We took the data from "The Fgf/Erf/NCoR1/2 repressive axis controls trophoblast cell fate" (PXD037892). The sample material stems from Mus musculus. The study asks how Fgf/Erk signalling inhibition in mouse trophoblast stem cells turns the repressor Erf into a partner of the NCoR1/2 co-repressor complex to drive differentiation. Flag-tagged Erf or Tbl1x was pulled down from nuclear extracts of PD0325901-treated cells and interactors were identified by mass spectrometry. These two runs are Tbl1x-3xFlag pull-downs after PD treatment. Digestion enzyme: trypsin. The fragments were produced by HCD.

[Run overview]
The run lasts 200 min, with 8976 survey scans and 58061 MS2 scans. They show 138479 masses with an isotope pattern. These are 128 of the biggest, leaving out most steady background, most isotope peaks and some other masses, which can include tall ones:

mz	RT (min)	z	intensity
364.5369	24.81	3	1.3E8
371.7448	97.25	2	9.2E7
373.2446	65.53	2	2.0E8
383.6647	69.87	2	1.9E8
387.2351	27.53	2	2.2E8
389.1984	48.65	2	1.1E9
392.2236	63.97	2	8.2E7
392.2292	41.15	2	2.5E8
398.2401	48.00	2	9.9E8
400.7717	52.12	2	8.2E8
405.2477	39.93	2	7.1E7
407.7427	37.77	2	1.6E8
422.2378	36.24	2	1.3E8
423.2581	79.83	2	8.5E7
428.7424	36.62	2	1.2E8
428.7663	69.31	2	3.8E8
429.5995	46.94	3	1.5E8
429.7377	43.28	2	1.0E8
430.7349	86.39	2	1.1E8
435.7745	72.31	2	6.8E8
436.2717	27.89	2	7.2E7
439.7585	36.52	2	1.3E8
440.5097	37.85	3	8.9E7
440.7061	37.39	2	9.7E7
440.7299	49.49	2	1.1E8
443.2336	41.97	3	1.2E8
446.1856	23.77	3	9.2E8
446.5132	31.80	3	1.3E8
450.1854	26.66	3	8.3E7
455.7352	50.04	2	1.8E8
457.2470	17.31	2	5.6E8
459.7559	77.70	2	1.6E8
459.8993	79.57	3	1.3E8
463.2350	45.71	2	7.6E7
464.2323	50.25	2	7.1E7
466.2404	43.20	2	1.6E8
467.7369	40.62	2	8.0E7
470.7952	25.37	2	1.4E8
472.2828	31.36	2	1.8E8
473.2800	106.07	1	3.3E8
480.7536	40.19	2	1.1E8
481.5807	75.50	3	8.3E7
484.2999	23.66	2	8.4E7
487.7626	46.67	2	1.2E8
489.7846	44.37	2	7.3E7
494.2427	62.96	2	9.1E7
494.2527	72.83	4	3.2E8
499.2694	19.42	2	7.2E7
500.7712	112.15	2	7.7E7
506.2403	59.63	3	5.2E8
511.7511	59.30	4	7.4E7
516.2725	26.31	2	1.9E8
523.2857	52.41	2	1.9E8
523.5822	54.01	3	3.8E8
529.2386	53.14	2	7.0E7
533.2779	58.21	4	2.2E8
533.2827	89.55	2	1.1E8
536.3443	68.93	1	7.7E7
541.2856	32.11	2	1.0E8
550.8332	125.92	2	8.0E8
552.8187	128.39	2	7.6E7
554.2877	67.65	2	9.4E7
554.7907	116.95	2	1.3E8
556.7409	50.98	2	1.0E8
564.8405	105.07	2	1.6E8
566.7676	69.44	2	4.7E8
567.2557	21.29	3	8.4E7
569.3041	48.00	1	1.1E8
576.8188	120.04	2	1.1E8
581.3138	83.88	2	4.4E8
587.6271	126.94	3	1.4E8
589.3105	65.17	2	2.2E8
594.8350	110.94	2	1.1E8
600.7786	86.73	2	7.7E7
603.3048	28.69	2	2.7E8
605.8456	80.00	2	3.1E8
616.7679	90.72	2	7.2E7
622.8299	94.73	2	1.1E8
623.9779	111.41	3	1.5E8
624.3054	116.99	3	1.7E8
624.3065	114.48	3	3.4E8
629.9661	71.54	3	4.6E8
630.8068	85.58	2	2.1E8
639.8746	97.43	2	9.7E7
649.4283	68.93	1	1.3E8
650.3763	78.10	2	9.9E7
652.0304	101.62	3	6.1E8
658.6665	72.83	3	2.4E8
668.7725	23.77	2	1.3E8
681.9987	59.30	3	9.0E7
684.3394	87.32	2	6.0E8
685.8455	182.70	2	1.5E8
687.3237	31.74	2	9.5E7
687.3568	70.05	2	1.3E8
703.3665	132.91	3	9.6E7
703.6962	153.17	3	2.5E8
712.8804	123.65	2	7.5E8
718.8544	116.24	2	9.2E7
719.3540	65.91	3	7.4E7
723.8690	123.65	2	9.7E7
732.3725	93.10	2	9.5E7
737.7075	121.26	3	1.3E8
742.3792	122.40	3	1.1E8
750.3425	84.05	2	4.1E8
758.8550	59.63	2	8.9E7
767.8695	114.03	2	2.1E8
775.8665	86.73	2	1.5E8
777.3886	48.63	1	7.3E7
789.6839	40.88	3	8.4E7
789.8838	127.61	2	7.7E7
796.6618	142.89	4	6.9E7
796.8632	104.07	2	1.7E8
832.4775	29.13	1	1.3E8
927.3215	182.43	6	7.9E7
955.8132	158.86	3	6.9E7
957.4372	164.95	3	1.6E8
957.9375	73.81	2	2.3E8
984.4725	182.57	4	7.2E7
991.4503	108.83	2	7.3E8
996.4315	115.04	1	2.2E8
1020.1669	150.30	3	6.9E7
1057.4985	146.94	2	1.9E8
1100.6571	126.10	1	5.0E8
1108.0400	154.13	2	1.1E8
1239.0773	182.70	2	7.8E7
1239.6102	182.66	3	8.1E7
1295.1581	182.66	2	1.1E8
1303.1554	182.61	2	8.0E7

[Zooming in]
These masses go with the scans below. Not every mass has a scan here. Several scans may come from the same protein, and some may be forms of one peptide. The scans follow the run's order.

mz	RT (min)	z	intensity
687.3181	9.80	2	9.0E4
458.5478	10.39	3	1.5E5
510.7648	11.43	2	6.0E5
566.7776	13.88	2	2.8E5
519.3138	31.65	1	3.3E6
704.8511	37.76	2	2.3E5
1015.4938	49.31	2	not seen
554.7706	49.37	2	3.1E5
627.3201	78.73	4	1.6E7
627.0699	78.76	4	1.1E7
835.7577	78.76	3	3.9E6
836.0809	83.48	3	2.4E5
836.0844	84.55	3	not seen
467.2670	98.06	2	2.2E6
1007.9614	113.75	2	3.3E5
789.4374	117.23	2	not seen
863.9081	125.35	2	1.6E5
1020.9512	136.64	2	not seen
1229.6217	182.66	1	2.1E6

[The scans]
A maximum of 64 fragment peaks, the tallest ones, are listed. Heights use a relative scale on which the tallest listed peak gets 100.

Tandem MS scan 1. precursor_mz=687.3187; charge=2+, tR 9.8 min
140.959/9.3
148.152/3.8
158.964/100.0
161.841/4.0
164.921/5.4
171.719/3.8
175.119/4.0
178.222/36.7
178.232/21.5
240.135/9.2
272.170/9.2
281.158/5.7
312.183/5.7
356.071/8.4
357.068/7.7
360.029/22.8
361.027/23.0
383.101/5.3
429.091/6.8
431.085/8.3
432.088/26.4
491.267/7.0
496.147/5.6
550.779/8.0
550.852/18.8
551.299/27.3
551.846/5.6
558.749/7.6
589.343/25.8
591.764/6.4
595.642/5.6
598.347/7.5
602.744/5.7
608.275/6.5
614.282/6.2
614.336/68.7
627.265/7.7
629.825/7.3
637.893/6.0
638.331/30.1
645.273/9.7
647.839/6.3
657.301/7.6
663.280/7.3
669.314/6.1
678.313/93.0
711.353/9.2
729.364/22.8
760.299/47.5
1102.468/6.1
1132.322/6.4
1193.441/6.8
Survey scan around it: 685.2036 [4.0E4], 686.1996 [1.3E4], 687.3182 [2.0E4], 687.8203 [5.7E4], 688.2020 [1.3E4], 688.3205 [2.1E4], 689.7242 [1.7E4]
Proposed peptide: KEEEEN(deam)GERPR
P(correct): 98%
Alternatives: none
From: PHD finger protein 14 (Phf14, Q9D4H9)
Fragment annotation: [(175.119, "y1"), (240.135, "b2-18"), (272.170, "y2"), (558.749, "y9^2"), (614.336, "y5"), (627.265, "b5-18"), (645.273, "b5"), (678.313, "precursor-18^2"), (711.353, "y6-18"), (729.364, "y6"), (760.299, "b6"), (1102.468, "b9")]

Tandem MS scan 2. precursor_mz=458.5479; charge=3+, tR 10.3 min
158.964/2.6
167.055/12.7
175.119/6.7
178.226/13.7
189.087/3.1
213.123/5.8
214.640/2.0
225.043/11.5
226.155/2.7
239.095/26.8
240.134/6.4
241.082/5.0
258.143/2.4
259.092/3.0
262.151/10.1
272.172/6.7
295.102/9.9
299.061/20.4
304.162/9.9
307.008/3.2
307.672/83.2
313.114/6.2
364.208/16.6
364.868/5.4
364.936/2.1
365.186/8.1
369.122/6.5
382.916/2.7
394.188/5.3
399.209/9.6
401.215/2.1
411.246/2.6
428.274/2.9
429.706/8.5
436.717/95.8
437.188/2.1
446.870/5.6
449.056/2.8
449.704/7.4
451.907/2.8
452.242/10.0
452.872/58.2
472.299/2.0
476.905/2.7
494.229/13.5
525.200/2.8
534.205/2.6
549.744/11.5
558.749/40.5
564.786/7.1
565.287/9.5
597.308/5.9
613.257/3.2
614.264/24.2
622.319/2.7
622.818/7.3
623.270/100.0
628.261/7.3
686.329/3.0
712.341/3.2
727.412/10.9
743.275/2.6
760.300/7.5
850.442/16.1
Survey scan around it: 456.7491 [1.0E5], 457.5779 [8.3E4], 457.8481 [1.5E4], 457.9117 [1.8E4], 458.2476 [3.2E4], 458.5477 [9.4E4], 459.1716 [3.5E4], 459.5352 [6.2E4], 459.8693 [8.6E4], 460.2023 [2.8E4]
The same neutral mass as scan 1, in a different charge state. Recurring here: scan 1's b6, y1, y2 and y9^2.
Proposed peptide: KEEEEN(deam)GERPR
P(correct): 99%
Alternatives: none
From: PHD finger protein 14 (Phf14, Q9D4H9)
Fragment annotation: [(175.119, "y1"), (214.640, "y3^2"), (240.134, "b2-18"), (241.082, "EE-18 internal"), (258.143, "b2"), (259.092, "EE internal"), (272.172, "y2"), (307.672, "y5^2"), (365.186, "y6^2"), (411.246, "y3-17"), (428.274, "y3"), (429.706, "y7^2"), (452.872, "precursor-17^3"), (494.229, "y8^2"), (549.744, "y9-18^2"), (558.749, "y9^2"), (597.308, "y5-17"), (614.264, "y10-18^2"), (623.270, "y10^2"), (712.341, "y6-17"), (743.275, "b6-17"), (760.300, "b6")]

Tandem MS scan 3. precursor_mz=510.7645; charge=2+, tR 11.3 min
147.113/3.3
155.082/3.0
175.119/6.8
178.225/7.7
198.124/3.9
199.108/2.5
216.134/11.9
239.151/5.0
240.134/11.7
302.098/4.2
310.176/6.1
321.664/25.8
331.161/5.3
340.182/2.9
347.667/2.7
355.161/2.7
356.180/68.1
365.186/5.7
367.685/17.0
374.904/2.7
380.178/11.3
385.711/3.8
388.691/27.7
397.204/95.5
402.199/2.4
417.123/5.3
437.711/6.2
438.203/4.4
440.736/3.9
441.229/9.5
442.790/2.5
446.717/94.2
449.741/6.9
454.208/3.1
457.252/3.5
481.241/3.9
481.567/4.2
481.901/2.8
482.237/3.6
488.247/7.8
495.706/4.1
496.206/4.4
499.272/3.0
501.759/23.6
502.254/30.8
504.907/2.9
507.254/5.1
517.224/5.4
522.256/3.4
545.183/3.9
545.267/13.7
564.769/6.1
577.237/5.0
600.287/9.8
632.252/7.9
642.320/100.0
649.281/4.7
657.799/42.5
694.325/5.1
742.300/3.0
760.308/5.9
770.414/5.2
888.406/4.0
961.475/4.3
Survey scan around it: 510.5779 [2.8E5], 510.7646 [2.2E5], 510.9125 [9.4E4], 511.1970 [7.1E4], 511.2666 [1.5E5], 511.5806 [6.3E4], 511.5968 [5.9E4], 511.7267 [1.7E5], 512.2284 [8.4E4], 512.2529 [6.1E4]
Proposed peptide: RGERPDYK
P(correct): 70%
Alternatives: none of these, 30%
From: Serine/arginine repetitive matrix protein 2 (Srrm2, Q8BTI8), if the peptide is right
Fragment annotation: [(147.113, "y1"), (310.176, "y2"), (347.667, "b6-17^2"), (356.180, "b6^2"), (437.711, "b7^2"), (499.272, "b4"), (501.759, "precursor-18^2"), (502.254, "precursor-17^2"), (522.256, "y4"), (694.325, "b6-17")]
Probably co-isolated: SKDADDQKPGPSER, charge 3, m/z 510.58; its peaks: y1 175.119, b2 216.134, b3 331.161, b4 402.199, y4 488.247, b5 517.224, y5 545.267, b6 632.252, y6 642.320, b7 760.308, y7 770.414, b8 888.406

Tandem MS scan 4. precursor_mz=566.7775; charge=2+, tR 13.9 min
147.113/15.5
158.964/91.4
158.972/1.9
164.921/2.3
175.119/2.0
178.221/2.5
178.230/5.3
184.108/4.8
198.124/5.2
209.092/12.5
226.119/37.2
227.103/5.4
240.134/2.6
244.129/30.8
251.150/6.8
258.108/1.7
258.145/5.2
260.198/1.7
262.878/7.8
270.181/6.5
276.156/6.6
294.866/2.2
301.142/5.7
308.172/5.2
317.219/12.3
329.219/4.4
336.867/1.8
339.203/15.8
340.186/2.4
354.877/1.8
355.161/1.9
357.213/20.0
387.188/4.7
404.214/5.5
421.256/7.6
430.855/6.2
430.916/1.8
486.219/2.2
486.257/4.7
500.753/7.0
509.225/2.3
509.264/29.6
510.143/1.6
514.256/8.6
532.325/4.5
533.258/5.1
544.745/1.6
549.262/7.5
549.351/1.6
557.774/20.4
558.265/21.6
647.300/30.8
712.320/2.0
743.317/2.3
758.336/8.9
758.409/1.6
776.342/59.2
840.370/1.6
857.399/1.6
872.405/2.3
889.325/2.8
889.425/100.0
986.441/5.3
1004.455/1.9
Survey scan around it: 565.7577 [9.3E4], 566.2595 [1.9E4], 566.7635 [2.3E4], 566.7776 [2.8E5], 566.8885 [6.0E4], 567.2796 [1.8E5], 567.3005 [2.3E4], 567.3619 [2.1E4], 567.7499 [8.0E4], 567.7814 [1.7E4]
Proposed peptide: DKLENEQEK
P(correct): 99%
Alternatives: none
From: PHD finger protein 14 (Phf14, Q9D4H9)
Fragment annotation: [(147.113, "y1"), (226.119, "b2-18"), (227.103, "b2-17"), (244.129, "b2"), (258.108, "EQ internal"), (258.145, "y2-18"), (276.156, "y2"), (329.219, "a3"), (339.203, "b3-18"), (340.186, "b3-17"), (357.213, "b3"), (387.188, "y3-17"), (404.214, "y3"), (486.219, "LENE internal"), (486.257, "b4"), (500.753, "y8-17^2"), (509.264, "y8^2"), (533.258, "y4"), (557.774, "precursor-18^2"), (558.265, "precursor-17^2"), (647.300, "y5"), (712.320, "b6-17"), (758.336, "y6-18"), (776.342, "y6"), (840.370, "b7-17"), (857.399, "b7"), (872.405, "y7-17"), (889.425, "y7"), (986.441, "b8")]

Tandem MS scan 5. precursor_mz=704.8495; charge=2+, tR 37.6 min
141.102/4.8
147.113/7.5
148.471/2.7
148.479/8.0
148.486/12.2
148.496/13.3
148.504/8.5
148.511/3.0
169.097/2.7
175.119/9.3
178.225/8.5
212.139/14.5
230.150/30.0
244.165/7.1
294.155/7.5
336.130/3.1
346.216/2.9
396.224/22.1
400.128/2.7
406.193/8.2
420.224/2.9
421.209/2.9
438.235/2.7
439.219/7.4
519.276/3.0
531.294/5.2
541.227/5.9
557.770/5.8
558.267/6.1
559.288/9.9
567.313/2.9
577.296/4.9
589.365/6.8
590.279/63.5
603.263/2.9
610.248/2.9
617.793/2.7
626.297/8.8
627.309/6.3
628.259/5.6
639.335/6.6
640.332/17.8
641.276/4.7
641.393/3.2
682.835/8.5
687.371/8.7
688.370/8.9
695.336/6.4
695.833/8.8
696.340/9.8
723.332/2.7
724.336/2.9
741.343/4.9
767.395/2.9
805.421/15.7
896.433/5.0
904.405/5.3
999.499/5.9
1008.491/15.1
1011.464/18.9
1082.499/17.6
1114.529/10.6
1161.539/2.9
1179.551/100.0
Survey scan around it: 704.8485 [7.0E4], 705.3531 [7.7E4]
Proposed peptide: TKPADEQSIYEK
P(correct): 99%
Alternatives: none
From: SWI/SNF-related matrix-associated actin-dependent regulator of chromatin subfamily A containing DEAD/H box 1 (Smarcad1, Q04692)
Fragment annotation: [(141.102, "PA-28 internal"), (147.113, "y1"), (169.097, "PA internal"), (212.139, "b2-18"), (230.150, "b2"), (421.209, "y3-18"), (439.219, "y3"), (541.227, "PADEQ internal"), (558.267, "b10-18^2"), (590.279, "y10^2"), (628.259, "PADEQS internal"), (639.335, "y5"), (696.340, "precursor-17^2"), (767.395, "y6"), (896.433, "y7"), (1011.464, "y8"), (1082.499, "y9"), (1161.539, "y10-18"), (1179.551, "y10")]

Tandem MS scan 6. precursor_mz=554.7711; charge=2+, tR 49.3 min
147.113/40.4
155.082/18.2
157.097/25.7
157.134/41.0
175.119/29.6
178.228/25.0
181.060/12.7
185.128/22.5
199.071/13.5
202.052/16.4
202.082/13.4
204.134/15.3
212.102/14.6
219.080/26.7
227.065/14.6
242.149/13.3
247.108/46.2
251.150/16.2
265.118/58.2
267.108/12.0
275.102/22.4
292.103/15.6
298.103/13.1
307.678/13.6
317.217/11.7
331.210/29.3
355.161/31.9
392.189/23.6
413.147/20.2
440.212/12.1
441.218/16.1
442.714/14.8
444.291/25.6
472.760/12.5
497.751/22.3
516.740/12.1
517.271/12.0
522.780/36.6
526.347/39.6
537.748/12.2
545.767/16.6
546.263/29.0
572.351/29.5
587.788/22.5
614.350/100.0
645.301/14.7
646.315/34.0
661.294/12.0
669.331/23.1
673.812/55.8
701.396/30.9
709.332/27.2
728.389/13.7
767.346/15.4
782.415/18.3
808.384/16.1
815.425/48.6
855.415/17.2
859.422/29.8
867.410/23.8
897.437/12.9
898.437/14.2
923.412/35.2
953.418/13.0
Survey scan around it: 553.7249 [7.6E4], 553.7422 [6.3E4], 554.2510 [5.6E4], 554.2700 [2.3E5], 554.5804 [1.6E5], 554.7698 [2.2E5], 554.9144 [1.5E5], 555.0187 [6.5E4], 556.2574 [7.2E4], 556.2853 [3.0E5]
Proposed peptide: NPDILDHER
P(correct): 80%
Alternatives: none of these, 20%
From: Serine/arginine repetitive matrix protein 2 (Srrm2, Q8BTI8), if the peptide is right
Fragment annotation: [(175.119, "y1"), (212.102, "b2"), (440.212, "b4"), (441.218, "y3"), (497.751, "y8^2"), (545.767, "precursor-18^2"), (546.263, "precursor-17^2"), (669.331, "y5"), (782.415, "y6"), (897.437, "y7"), (898.437, "y7 isotope")]

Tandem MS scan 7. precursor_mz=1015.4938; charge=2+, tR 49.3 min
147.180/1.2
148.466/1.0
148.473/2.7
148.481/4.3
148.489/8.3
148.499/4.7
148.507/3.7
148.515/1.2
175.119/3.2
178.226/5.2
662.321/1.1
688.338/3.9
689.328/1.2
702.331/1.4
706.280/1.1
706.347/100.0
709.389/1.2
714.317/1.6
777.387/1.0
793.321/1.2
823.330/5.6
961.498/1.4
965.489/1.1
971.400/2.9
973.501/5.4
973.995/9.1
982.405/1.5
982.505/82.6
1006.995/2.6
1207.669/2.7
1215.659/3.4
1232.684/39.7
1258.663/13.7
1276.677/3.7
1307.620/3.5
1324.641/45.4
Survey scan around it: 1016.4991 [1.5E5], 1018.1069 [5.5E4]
Proposed peptide: not identified

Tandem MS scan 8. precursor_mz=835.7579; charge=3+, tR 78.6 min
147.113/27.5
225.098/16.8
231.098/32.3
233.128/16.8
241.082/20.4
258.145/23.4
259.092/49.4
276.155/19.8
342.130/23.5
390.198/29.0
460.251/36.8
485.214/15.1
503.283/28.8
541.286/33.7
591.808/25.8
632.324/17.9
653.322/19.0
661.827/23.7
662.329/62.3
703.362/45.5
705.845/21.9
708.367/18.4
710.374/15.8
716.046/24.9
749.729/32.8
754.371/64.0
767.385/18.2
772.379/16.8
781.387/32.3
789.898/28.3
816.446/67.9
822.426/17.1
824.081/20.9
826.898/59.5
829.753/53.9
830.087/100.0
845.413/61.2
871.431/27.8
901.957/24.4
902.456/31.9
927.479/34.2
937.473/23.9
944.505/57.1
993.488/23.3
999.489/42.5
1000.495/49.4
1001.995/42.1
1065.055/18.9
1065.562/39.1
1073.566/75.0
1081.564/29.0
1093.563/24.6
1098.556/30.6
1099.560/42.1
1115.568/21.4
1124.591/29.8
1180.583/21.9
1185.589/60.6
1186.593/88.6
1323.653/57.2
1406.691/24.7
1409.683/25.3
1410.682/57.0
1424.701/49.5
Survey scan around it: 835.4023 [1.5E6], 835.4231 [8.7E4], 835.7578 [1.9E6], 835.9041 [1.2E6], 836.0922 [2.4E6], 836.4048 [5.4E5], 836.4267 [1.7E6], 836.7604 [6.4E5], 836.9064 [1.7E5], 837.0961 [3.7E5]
Proposed peptide: EETPGQRPVVTETHQLAELNEK
P(correct): 99%
Alternatives: none
From: Serine/arginine repetitive matrix protein 2 (Srrm2, Q8BTI8)
Fragment annotation: [(147.113, "y1"), (231.098, "a2"), (241.082, "b2-18"), (258.145, "y2-18"), (259.092, "b2"), (276.155, "y2"), (342.130, "b3-18"), (390.198, "y3"), (503.283, "y4"), (541.286, "y9^2"), (591.808, "y10^2"), (632.324, "y5"), (653.322, "b12-18^2"), (662.329, "b12^2"), (703.362, "y6"), (716.046, "y19^3"), (749.729, "y20^3"), (772.379, "b14-18^2"), (781.387, "b14^2"), (816.446, "y7"), (829.753, "precursor-18^3"), (830.087, "precursor-17^3"), (845.413, "b15^2"), (901.957, "b16^2"), (902.456, "b16^2 isotope"), (927.479, "y8-17"), (937.473, "b17^2"), (944.505, "y8"), (993.488, "b18-17^2"), (1001.995, "b18^2"), (1065.055, "y19-17^2"), (1065.562, "a10"), (1073.566, "y19^2"), (1081.564, "y9"), (1093.563, "b10"), (1115.568, "b20^2"), (1323.653, "b12"), (1406.691, "b13-18"), (1424.701, "b13")]
Probably co-isolated: YPSHSVQYTFPSTR, charge 2, m/z 835.40; its peaks: y4 460.251, b4 485.214, y6 708.367, y7 871.431, y8 999.489, y9 1098.556, y10 1185.589, y12 1409.683

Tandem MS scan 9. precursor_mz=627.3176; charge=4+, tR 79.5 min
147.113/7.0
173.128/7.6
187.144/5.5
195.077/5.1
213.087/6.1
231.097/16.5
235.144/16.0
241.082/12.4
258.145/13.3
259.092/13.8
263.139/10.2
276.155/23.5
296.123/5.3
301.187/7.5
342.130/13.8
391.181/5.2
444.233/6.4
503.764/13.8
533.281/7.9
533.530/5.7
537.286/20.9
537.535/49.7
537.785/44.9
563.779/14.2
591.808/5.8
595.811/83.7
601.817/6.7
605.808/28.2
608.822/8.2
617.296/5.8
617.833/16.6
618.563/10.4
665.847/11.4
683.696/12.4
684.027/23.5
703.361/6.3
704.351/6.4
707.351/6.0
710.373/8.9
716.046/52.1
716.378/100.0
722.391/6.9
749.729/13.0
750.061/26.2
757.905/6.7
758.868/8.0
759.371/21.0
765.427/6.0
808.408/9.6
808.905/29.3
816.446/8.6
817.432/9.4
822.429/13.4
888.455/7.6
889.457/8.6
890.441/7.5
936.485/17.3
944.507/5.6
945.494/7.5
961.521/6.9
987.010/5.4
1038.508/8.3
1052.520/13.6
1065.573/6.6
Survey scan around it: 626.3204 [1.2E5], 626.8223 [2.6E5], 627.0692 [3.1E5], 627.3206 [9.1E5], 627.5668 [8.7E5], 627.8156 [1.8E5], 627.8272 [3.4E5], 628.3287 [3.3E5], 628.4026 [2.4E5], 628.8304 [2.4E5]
Compared with scan 8, the neutral mass is about 0.99 Da heavier. Recurring here: scan 8's b2, y1 and y2. Shifted by that mass, divided by the ion's charge: that scan's y3 to 391.181, y6 to 704.351, y7 to 817.432, y8 to 945.494, y19^3 to 716.378.
Proposed peptide: EETPGQRPVVTETHQLAELN(deam)EK
P(correct): 70%
Alternatives: EETPGQRPVVTETHQLAELNEK isolated at M+1, 5%; EETPGQ(deam)RPVVTETHQLAELNEK, 5%; none of these, 20%
From: Serine/arginine repetitive matrix protein 2 (Srrm2, Q8BTI8), if the peptide is right
Fragment annotation for the first candidate: [(147.113, "y1"), (231.097, "a2"), (241.082, "b2-18"), (258.145, "y2-18"), (259.092, "b2"), (276.155, "y2"), (342.130, "b3-18"), (391.181, "y3"), (537.535, "y19^4"), (537.785, "y19^4 isotope"), (684.027, "y18^3"), (704.351, "y6"), (707.351, "y12^2"), (716.378, "y19^3"), (750.061, "y20^3"), (817.432, "y7"), (945.494, "y8")]

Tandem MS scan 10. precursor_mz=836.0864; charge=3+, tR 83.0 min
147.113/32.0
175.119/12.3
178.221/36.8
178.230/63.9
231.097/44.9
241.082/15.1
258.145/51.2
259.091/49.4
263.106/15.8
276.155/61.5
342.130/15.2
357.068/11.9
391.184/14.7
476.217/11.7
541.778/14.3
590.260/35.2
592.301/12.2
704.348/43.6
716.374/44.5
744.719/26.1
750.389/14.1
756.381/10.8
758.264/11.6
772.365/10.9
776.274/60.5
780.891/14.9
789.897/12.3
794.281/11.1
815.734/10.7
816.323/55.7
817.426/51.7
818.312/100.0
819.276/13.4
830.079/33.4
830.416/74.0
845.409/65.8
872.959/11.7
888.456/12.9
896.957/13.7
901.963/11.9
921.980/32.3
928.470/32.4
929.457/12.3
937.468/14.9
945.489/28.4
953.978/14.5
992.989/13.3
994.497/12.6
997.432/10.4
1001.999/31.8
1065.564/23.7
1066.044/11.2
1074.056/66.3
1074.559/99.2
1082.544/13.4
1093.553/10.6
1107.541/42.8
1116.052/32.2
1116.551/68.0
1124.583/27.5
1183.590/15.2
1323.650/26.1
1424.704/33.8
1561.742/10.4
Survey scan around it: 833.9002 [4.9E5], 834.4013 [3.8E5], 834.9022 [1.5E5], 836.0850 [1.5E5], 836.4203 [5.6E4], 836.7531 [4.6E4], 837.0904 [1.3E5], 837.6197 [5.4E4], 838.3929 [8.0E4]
Against scan 8, the neutral mass is about 0.99 Da heavier. Recurring here: that scan's b12, b13, b15^2, b16^2, b17^2, b18^2, y1 and y2. Shifted by that mass, divided by the ion's charge: scan 8's b20^2 to 1116.052, y3 to 391.184, y6 to 704.348, y7 to 817.426, y8 to 945.489.
Proposed peptide: EETPGQRPVVTETHQLAELN(deam)EK
P(correct): 99%
Alternatives: none
From: Serine/arginine repetitive matrix protein 2 (Srrm2, Q8BTI8)
Fragment annotation: [(147.113, "y1"), (231.097, "a2"), (241.082, "b2-18"), (258.145, "y2-18"), (259.091, "b2"), (276.155, "y2"), (342.130, "b3-18"), (391.184, "y3"), (541.778, "y9^2"), (592.301, "y10^2"), (704.348, "y6"), (716.374, "y19^3"), (772.365, "b14-18^2"), (817.426, "y7"), (830.079, "precursor-18^3"), (830.416, "precursor-17^3"), (845.409, "b15^2"), (901.963, "b16^2"), (928.470, "y8-17"), (937.468, "b17^2"), (945.489, "y8"), (992.989, "b18-18^2"), (994.497, "b9"), (1001.999, "b18^2"), (1065.564, "y19-17^2"), (1074.056, "y19^2"), (1074.559, "y19^2 isotope"), (1082.544, "y9"), (1093.553, "b10"), (1107.541, "b20-17^2"), (1116.052, "b20^2"), (1116.551, "b20^2 isotope"), (1124.583, "y20^2"), (1183.590, "y10"), (1323.650, "b12"), (1424.704, "b13"), (1561.742, "b14")]

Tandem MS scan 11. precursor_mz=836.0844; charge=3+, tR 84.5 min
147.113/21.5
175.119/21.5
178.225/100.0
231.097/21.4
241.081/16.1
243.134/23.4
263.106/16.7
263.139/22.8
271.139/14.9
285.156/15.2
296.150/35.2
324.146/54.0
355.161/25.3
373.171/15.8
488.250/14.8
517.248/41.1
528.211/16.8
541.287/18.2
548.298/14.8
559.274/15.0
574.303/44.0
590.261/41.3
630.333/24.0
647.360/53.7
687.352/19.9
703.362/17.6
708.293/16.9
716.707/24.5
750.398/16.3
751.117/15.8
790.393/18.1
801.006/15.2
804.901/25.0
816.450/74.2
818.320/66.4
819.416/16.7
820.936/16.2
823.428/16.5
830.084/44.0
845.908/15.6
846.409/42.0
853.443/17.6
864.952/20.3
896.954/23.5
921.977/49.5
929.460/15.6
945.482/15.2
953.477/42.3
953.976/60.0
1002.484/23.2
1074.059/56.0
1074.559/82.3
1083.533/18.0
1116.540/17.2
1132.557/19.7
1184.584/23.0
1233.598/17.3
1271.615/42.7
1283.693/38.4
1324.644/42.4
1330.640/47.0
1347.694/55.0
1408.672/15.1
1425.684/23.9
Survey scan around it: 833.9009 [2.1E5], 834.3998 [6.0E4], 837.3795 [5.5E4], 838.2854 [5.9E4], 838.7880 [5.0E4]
Against scan 8, this peptide measures about 0.98 Da heavier. The peaks in common include that scan's y1, y6, y7 and y9^2. Moved by the same mass, divided by the ion's charge: that scan's b12 to 1324.644, b13 to 1425.684, b15^2 to 845.908, b18^2 to 1002.484, y19^2 to 1074.059.
Proposed peptide: EETPGQ(deam)RPVVTETHQLAELNEK
P(correct): 70%
Alternatives: none of these, 30%
From: Serine/arginine repetitive matrix protein 2 (Srrm2, Q8BTI8), if the peptide is right
Fragment annotation: [(147.113, "y1"), (231.097, "a2"), (241.081, "b2-18"), (373.171, "y3-17"), (541.287, "y9^2"), (703.362, "y6"), (816.450, "y7"), (830.084, "precursor-18^3"), (845.908, "b15^2"), (929.460, "b17-17^2"), (1002.484, "b18^2"), (1074.059, "y19^2"), (1074.559, "y19^2 isotope"), (1324.644, "b12"), (1408.672, "b13-17"), (1425.684, "b13")]

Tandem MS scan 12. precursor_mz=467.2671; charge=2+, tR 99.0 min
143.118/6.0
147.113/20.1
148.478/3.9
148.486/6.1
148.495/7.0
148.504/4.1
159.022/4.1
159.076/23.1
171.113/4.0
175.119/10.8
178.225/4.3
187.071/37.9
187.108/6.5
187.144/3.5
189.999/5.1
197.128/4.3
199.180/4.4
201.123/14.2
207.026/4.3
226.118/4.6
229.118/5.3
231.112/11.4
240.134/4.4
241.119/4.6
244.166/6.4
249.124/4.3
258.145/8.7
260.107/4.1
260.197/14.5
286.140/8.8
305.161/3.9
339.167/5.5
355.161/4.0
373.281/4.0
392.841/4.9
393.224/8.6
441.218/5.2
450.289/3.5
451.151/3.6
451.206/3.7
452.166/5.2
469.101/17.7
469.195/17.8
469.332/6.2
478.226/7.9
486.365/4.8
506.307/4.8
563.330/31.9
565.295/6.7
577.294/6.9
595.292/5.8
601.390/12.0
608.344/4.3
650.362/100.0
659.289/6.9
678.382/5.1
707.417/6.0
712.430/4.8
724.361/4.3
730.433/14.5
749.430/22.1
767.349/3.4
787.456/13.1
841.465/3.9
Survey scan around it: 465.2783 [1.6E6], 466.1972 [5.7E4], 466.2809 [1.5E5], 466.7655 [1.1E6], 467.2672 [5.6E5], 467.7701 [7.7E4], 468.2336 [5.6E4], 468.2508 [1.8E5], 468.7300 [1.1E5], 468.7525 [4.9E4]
Proposed peptide: PKLSHSHK
P(correct): 55%
Alternatives: EKSSEIIK, 10%; none of these, 35%
More than one sequence is compatible with the scan.
From: Protein mono-ADP-ribosyltransferase PARP4 (Parp4, E9PYK3), if the peptide is right
Fragment annotation for the first candidate: [(147.113, "y1"), (563.330, "b5"), (577.294, "y5-18"), (595.292, "y5"), (650.362, "b6")]

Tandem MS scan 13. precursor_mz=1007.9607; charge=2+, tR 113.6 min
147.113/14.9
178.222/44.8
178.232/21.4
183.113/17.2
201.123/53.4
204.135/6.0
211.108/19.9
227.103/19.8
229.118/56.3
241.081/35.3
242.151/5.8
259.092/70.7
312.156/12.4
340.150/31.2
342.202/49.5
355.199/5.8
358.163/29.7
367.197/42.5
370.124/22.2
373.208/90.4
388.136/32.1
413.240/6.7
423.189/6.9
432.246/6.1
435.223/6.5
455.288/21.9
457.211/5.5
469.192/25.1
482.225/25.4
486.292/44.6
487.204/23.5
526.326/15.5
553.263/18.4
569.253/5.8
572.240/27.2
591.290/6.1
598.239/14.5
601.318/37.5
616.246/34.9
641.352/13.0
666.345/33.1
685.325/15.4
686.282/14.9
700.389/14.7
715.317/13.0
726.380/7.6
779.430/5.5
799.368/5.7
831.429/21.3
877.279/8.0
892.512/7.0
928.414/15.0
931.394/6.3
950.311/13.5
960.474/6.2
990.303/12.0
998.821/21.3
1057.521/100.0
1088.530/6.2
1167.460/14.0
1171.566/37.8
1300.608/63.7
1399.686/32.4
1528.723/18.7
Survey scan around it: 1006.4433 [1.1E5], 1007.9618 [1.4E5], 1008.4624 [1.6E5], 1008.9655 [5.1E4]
Proposed peptide: EVEEEVENPEMVDLPEK
P(correct): 99%
Alternatives: none
From: Metastasis-associated protein MTA1 (Mta1, Q8K4B0)
Fragment annotation: [(147.113, "y1"), (201.123, "a2"), (211.108, "b2-18"), (227.103, "PE internal"), (229.118, "b2"), (241.081, "EE-18 internal"), (259.092, "EE internal"), (340.150, "b3-18"), (355.199, "y3-18"), (358.163, "b3"), (370.124, "EEE-18 internal"), (373.208, "y3"), (388.136, "EEE internal"), (457.211, "PEMV internal"), (469.192, "b4-18"), (486.292, "y4"), (487.204, "b4"), (572.240, "PEMVD internal"), (598.239, "b5-18"), (601.318, "y5"), (616.246, "b5"), (685.325, "PEMVDL internal"), (700.389, "y6"), (715.317, "b6"), (831.429, "y7"), (960.474, "y8"), (1057.521, "y9"), (1167.460, "b10-17"), (1171.566, "y10"), (1300.608, "y11"), (1399.686, "y12"), (1528.723, "y13")]

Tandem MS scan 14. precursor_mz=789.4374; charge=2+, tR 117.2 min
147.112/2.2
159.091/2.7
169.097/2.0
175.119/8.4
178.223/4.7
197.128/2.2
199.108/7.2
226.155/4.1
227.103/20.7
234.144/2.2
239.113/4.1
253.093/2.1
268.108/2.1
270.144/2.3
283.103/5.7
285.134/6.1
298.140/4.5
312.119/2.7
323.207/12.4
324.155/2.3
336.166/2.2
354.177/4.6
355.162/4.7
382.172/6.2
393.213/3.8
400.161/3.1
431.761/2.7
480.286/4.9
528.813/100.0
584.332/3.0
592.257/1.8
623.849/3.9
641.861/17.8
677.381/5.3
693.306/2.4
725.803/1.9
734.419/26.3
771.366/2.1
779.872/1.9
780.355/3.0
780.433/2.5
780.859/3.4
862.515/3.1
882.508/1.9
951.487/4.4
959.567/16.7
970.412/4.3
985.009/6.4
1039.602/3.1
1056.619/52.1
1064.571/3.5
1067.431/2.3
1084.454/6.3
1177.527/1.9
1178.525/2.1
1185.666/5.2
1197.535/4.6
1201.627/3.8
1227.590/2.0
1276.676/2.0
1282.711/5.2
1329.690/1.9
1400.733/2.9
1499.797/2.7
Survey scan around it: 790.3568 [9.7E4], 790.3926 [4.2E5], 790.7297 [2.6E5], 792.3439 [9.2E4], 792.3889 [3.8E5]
Proposed peptide: (pyro)-QIAPEPPKPYSLVR
P(correct): 99%
Alternatives: none
From: Serine/arginine repetitive matrix protein 2 (Srrm2, Q8BTI8)
Fragment annotation: [(169.097, "AP internal"), (175.119, "y1"), (197.128, "a2"), (199.108, "PE-28 internal"), (226.155, "PK internal"), (227.103, "PE internal"), (298.140, "APE internal"), (323.207, "PPK internal"), (324.155, "PEP internal"), (393.213, "b4"), (431.761, "y7^2"), (480.286, "y8^2"), (528.813, "y9^2"), (584.332, "y10-18^2"), (641.861, "y11^2"), (677.381, "y12^2"), (734.419, "y6"), (780.433, "precursor-18^2"), (862.515, "y7"), (959.567, "y8"), (1039.602, "y9-17"), (1056.619, "y9"), (1185.666, "y10"), (1282.711, "y11")]

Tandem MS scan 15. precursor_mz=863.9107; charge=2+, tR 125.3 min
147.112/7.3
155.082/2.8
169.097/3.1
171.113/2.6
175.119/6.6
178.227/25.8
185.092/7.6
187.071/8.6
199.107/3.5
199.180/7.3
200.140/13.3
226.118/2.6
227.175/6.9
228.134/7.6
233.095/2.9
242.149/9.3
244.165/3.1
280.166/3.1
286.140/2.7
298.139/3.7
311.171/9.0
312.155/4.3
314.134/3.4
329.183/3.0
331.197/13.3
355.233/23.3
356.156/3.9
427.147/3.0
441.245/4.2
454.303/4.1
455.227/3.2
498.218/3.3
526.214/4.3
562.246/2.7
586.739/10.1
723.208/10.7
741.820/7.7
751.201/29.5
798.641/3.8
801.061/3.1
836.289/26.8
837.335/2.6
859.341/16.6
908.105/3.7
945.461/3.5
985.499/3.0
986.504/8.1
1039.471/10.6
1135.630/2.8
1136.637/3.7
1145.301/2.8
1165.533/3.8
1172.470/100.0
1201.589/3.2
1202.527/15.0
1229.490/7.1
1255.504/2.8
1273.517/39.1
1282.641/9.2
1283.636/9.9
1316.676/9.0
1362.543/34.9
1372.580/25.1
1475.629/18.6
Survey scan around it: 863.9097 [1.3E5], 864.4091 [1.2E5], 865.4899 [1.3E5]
Proposed peptide: LLQVTPTDSGEYVC(mmts)R
P(correct): 90%
Alternatives: none
From: Basement membrane-specific heparan sulfate proteoglycan core protein (Hspg2, E9PZ16)
Fragment annotation: [(175.119, "y1"), (199.180, "a2"), (227.175, "b2"), (311.171, "QVT-18 internal"), (314.134, "PTD internal"), (329.183, "QVT internal"), (355.233, "b3"), (454.303, "b4"), (586.739, "y10^2"), (741.820, "y13-18^2"), (859.341, "y7"), (1172.470, "y10"), (1255.504, "y11-18"), (1273.517, "y11"), (1372.580, "y12")]

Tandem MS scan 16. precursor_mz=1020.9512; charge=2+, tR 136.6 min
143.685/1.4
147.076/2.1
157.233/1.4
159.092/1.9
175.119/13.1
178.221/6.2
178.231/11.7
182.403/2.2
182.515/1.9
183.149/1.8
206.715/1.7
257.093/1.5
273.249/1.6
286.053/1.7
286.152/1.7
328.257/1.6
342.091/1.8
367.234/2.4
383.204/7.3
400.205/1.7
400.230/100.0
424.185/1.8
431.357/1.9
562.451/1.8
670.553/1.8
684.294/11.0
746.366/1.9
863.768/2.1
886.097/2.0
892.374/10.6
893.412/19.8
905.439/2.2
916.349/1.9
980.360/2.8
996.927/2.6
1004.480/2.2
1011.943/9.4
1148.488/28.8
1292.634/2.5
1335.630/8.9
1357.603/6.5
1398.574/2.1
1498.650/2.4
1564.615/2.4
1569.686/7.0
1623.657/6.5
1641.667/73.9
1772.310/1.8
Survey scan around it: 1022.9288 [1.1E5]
Proposed peptide: AAFGISDSYVDGSSFDPQR and a sodium ion in place of a proton (+21.982 Da), position not fixed by the fragments
P(correct): 40%
Alternatives: none of these, 60%
From: Serine/arginine repetitive matrix protein 2 (Srrm2, Q8BTI8), if the peptide is right
Fragment annotation: [(175.119, "y1"), (286.152, "y2-17"), (383.204, "y3-17"), (400.230, "y3"), (684.294, "b7"), (893.412, "y8"), (1011.943, "precursor-18^2"), (1148.488, "b11"), (1357.603, "y12"), (1564.615, "y14-17"), (1623.657, "b16-18"), (1641.667, "b16")]

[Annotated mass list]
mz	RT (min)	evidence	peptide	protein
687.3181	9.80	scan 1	KEEEEN(deam)GERPR	Phf14
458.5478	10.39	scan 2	KEEEEN(deam)GERPR	Phf14
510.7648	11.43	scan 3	RGERPDYK (uncertain)	Srrm2, if the peptide is right
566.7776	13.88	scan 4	DKLENEQEK	Phf14
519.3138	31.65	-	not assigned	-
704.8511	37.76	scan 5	TKPADEQSIYEK	Smarcad1
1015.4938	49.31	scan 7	not assigned	-
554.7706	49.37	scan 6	NPDILDHER (uncertain)	Srrm2, if the peptide is right
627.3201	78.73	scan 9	EETPGQRPVVTETHQLAELN(deam)EK (uncertain)	Srrm2, if the peptide is right
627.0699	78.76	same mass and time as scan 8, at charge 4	EETPGQRPVVTETHQLAELNEK	Srrm2
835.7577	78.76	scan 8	EETPGQRPVVTETHQLAELNEK	Srrm2
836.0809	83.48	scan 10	EETPGQRPVVTETHQLAELN(deam)EK	Srrm2
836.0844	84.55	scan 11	EETPGQ(deam)RPVVTETHQLAELNEK (uncertain)	Srrm2, if the peptide is right
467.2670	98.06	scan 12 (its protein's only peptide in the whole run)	PKLSHSHK (uncertain)	Parp4, if the peptide is right (rests on one peptide)
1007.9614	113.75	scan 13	EVEEEVENPEMVDLPEK	Mta1
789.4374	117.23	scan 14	(pyro)-QIAPEPPKPYSLVR	Srrm2
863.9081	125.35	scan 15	LLQVTPTDSGEYVC(mmts)R	Hspg2
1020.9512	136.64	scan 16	AAFGISDSYVDGSSFDPQR plus a sodium ion in place of a proton (+21.982 Da), site not determined (only a guess)	Srrm2, if the peptide is right
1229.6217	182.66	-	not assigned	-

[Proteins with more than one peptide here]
- Scans 1, 2 and 4: 2 peptides of PHD finger protein 14 (Phf14, Q9D4H9). These scans cover residues 101-111 and 638-646 of its 941 residues.
- Scans 8, 10 and 14: 2 peptides of Serine/arginine repetitive matrix protein 2 (Srrm2, Q8BTI8). These scans cover residues 109-130 and 162-175 of its 2703 residues. Scans 3, 6, 9, 11 and 16 may belong here too.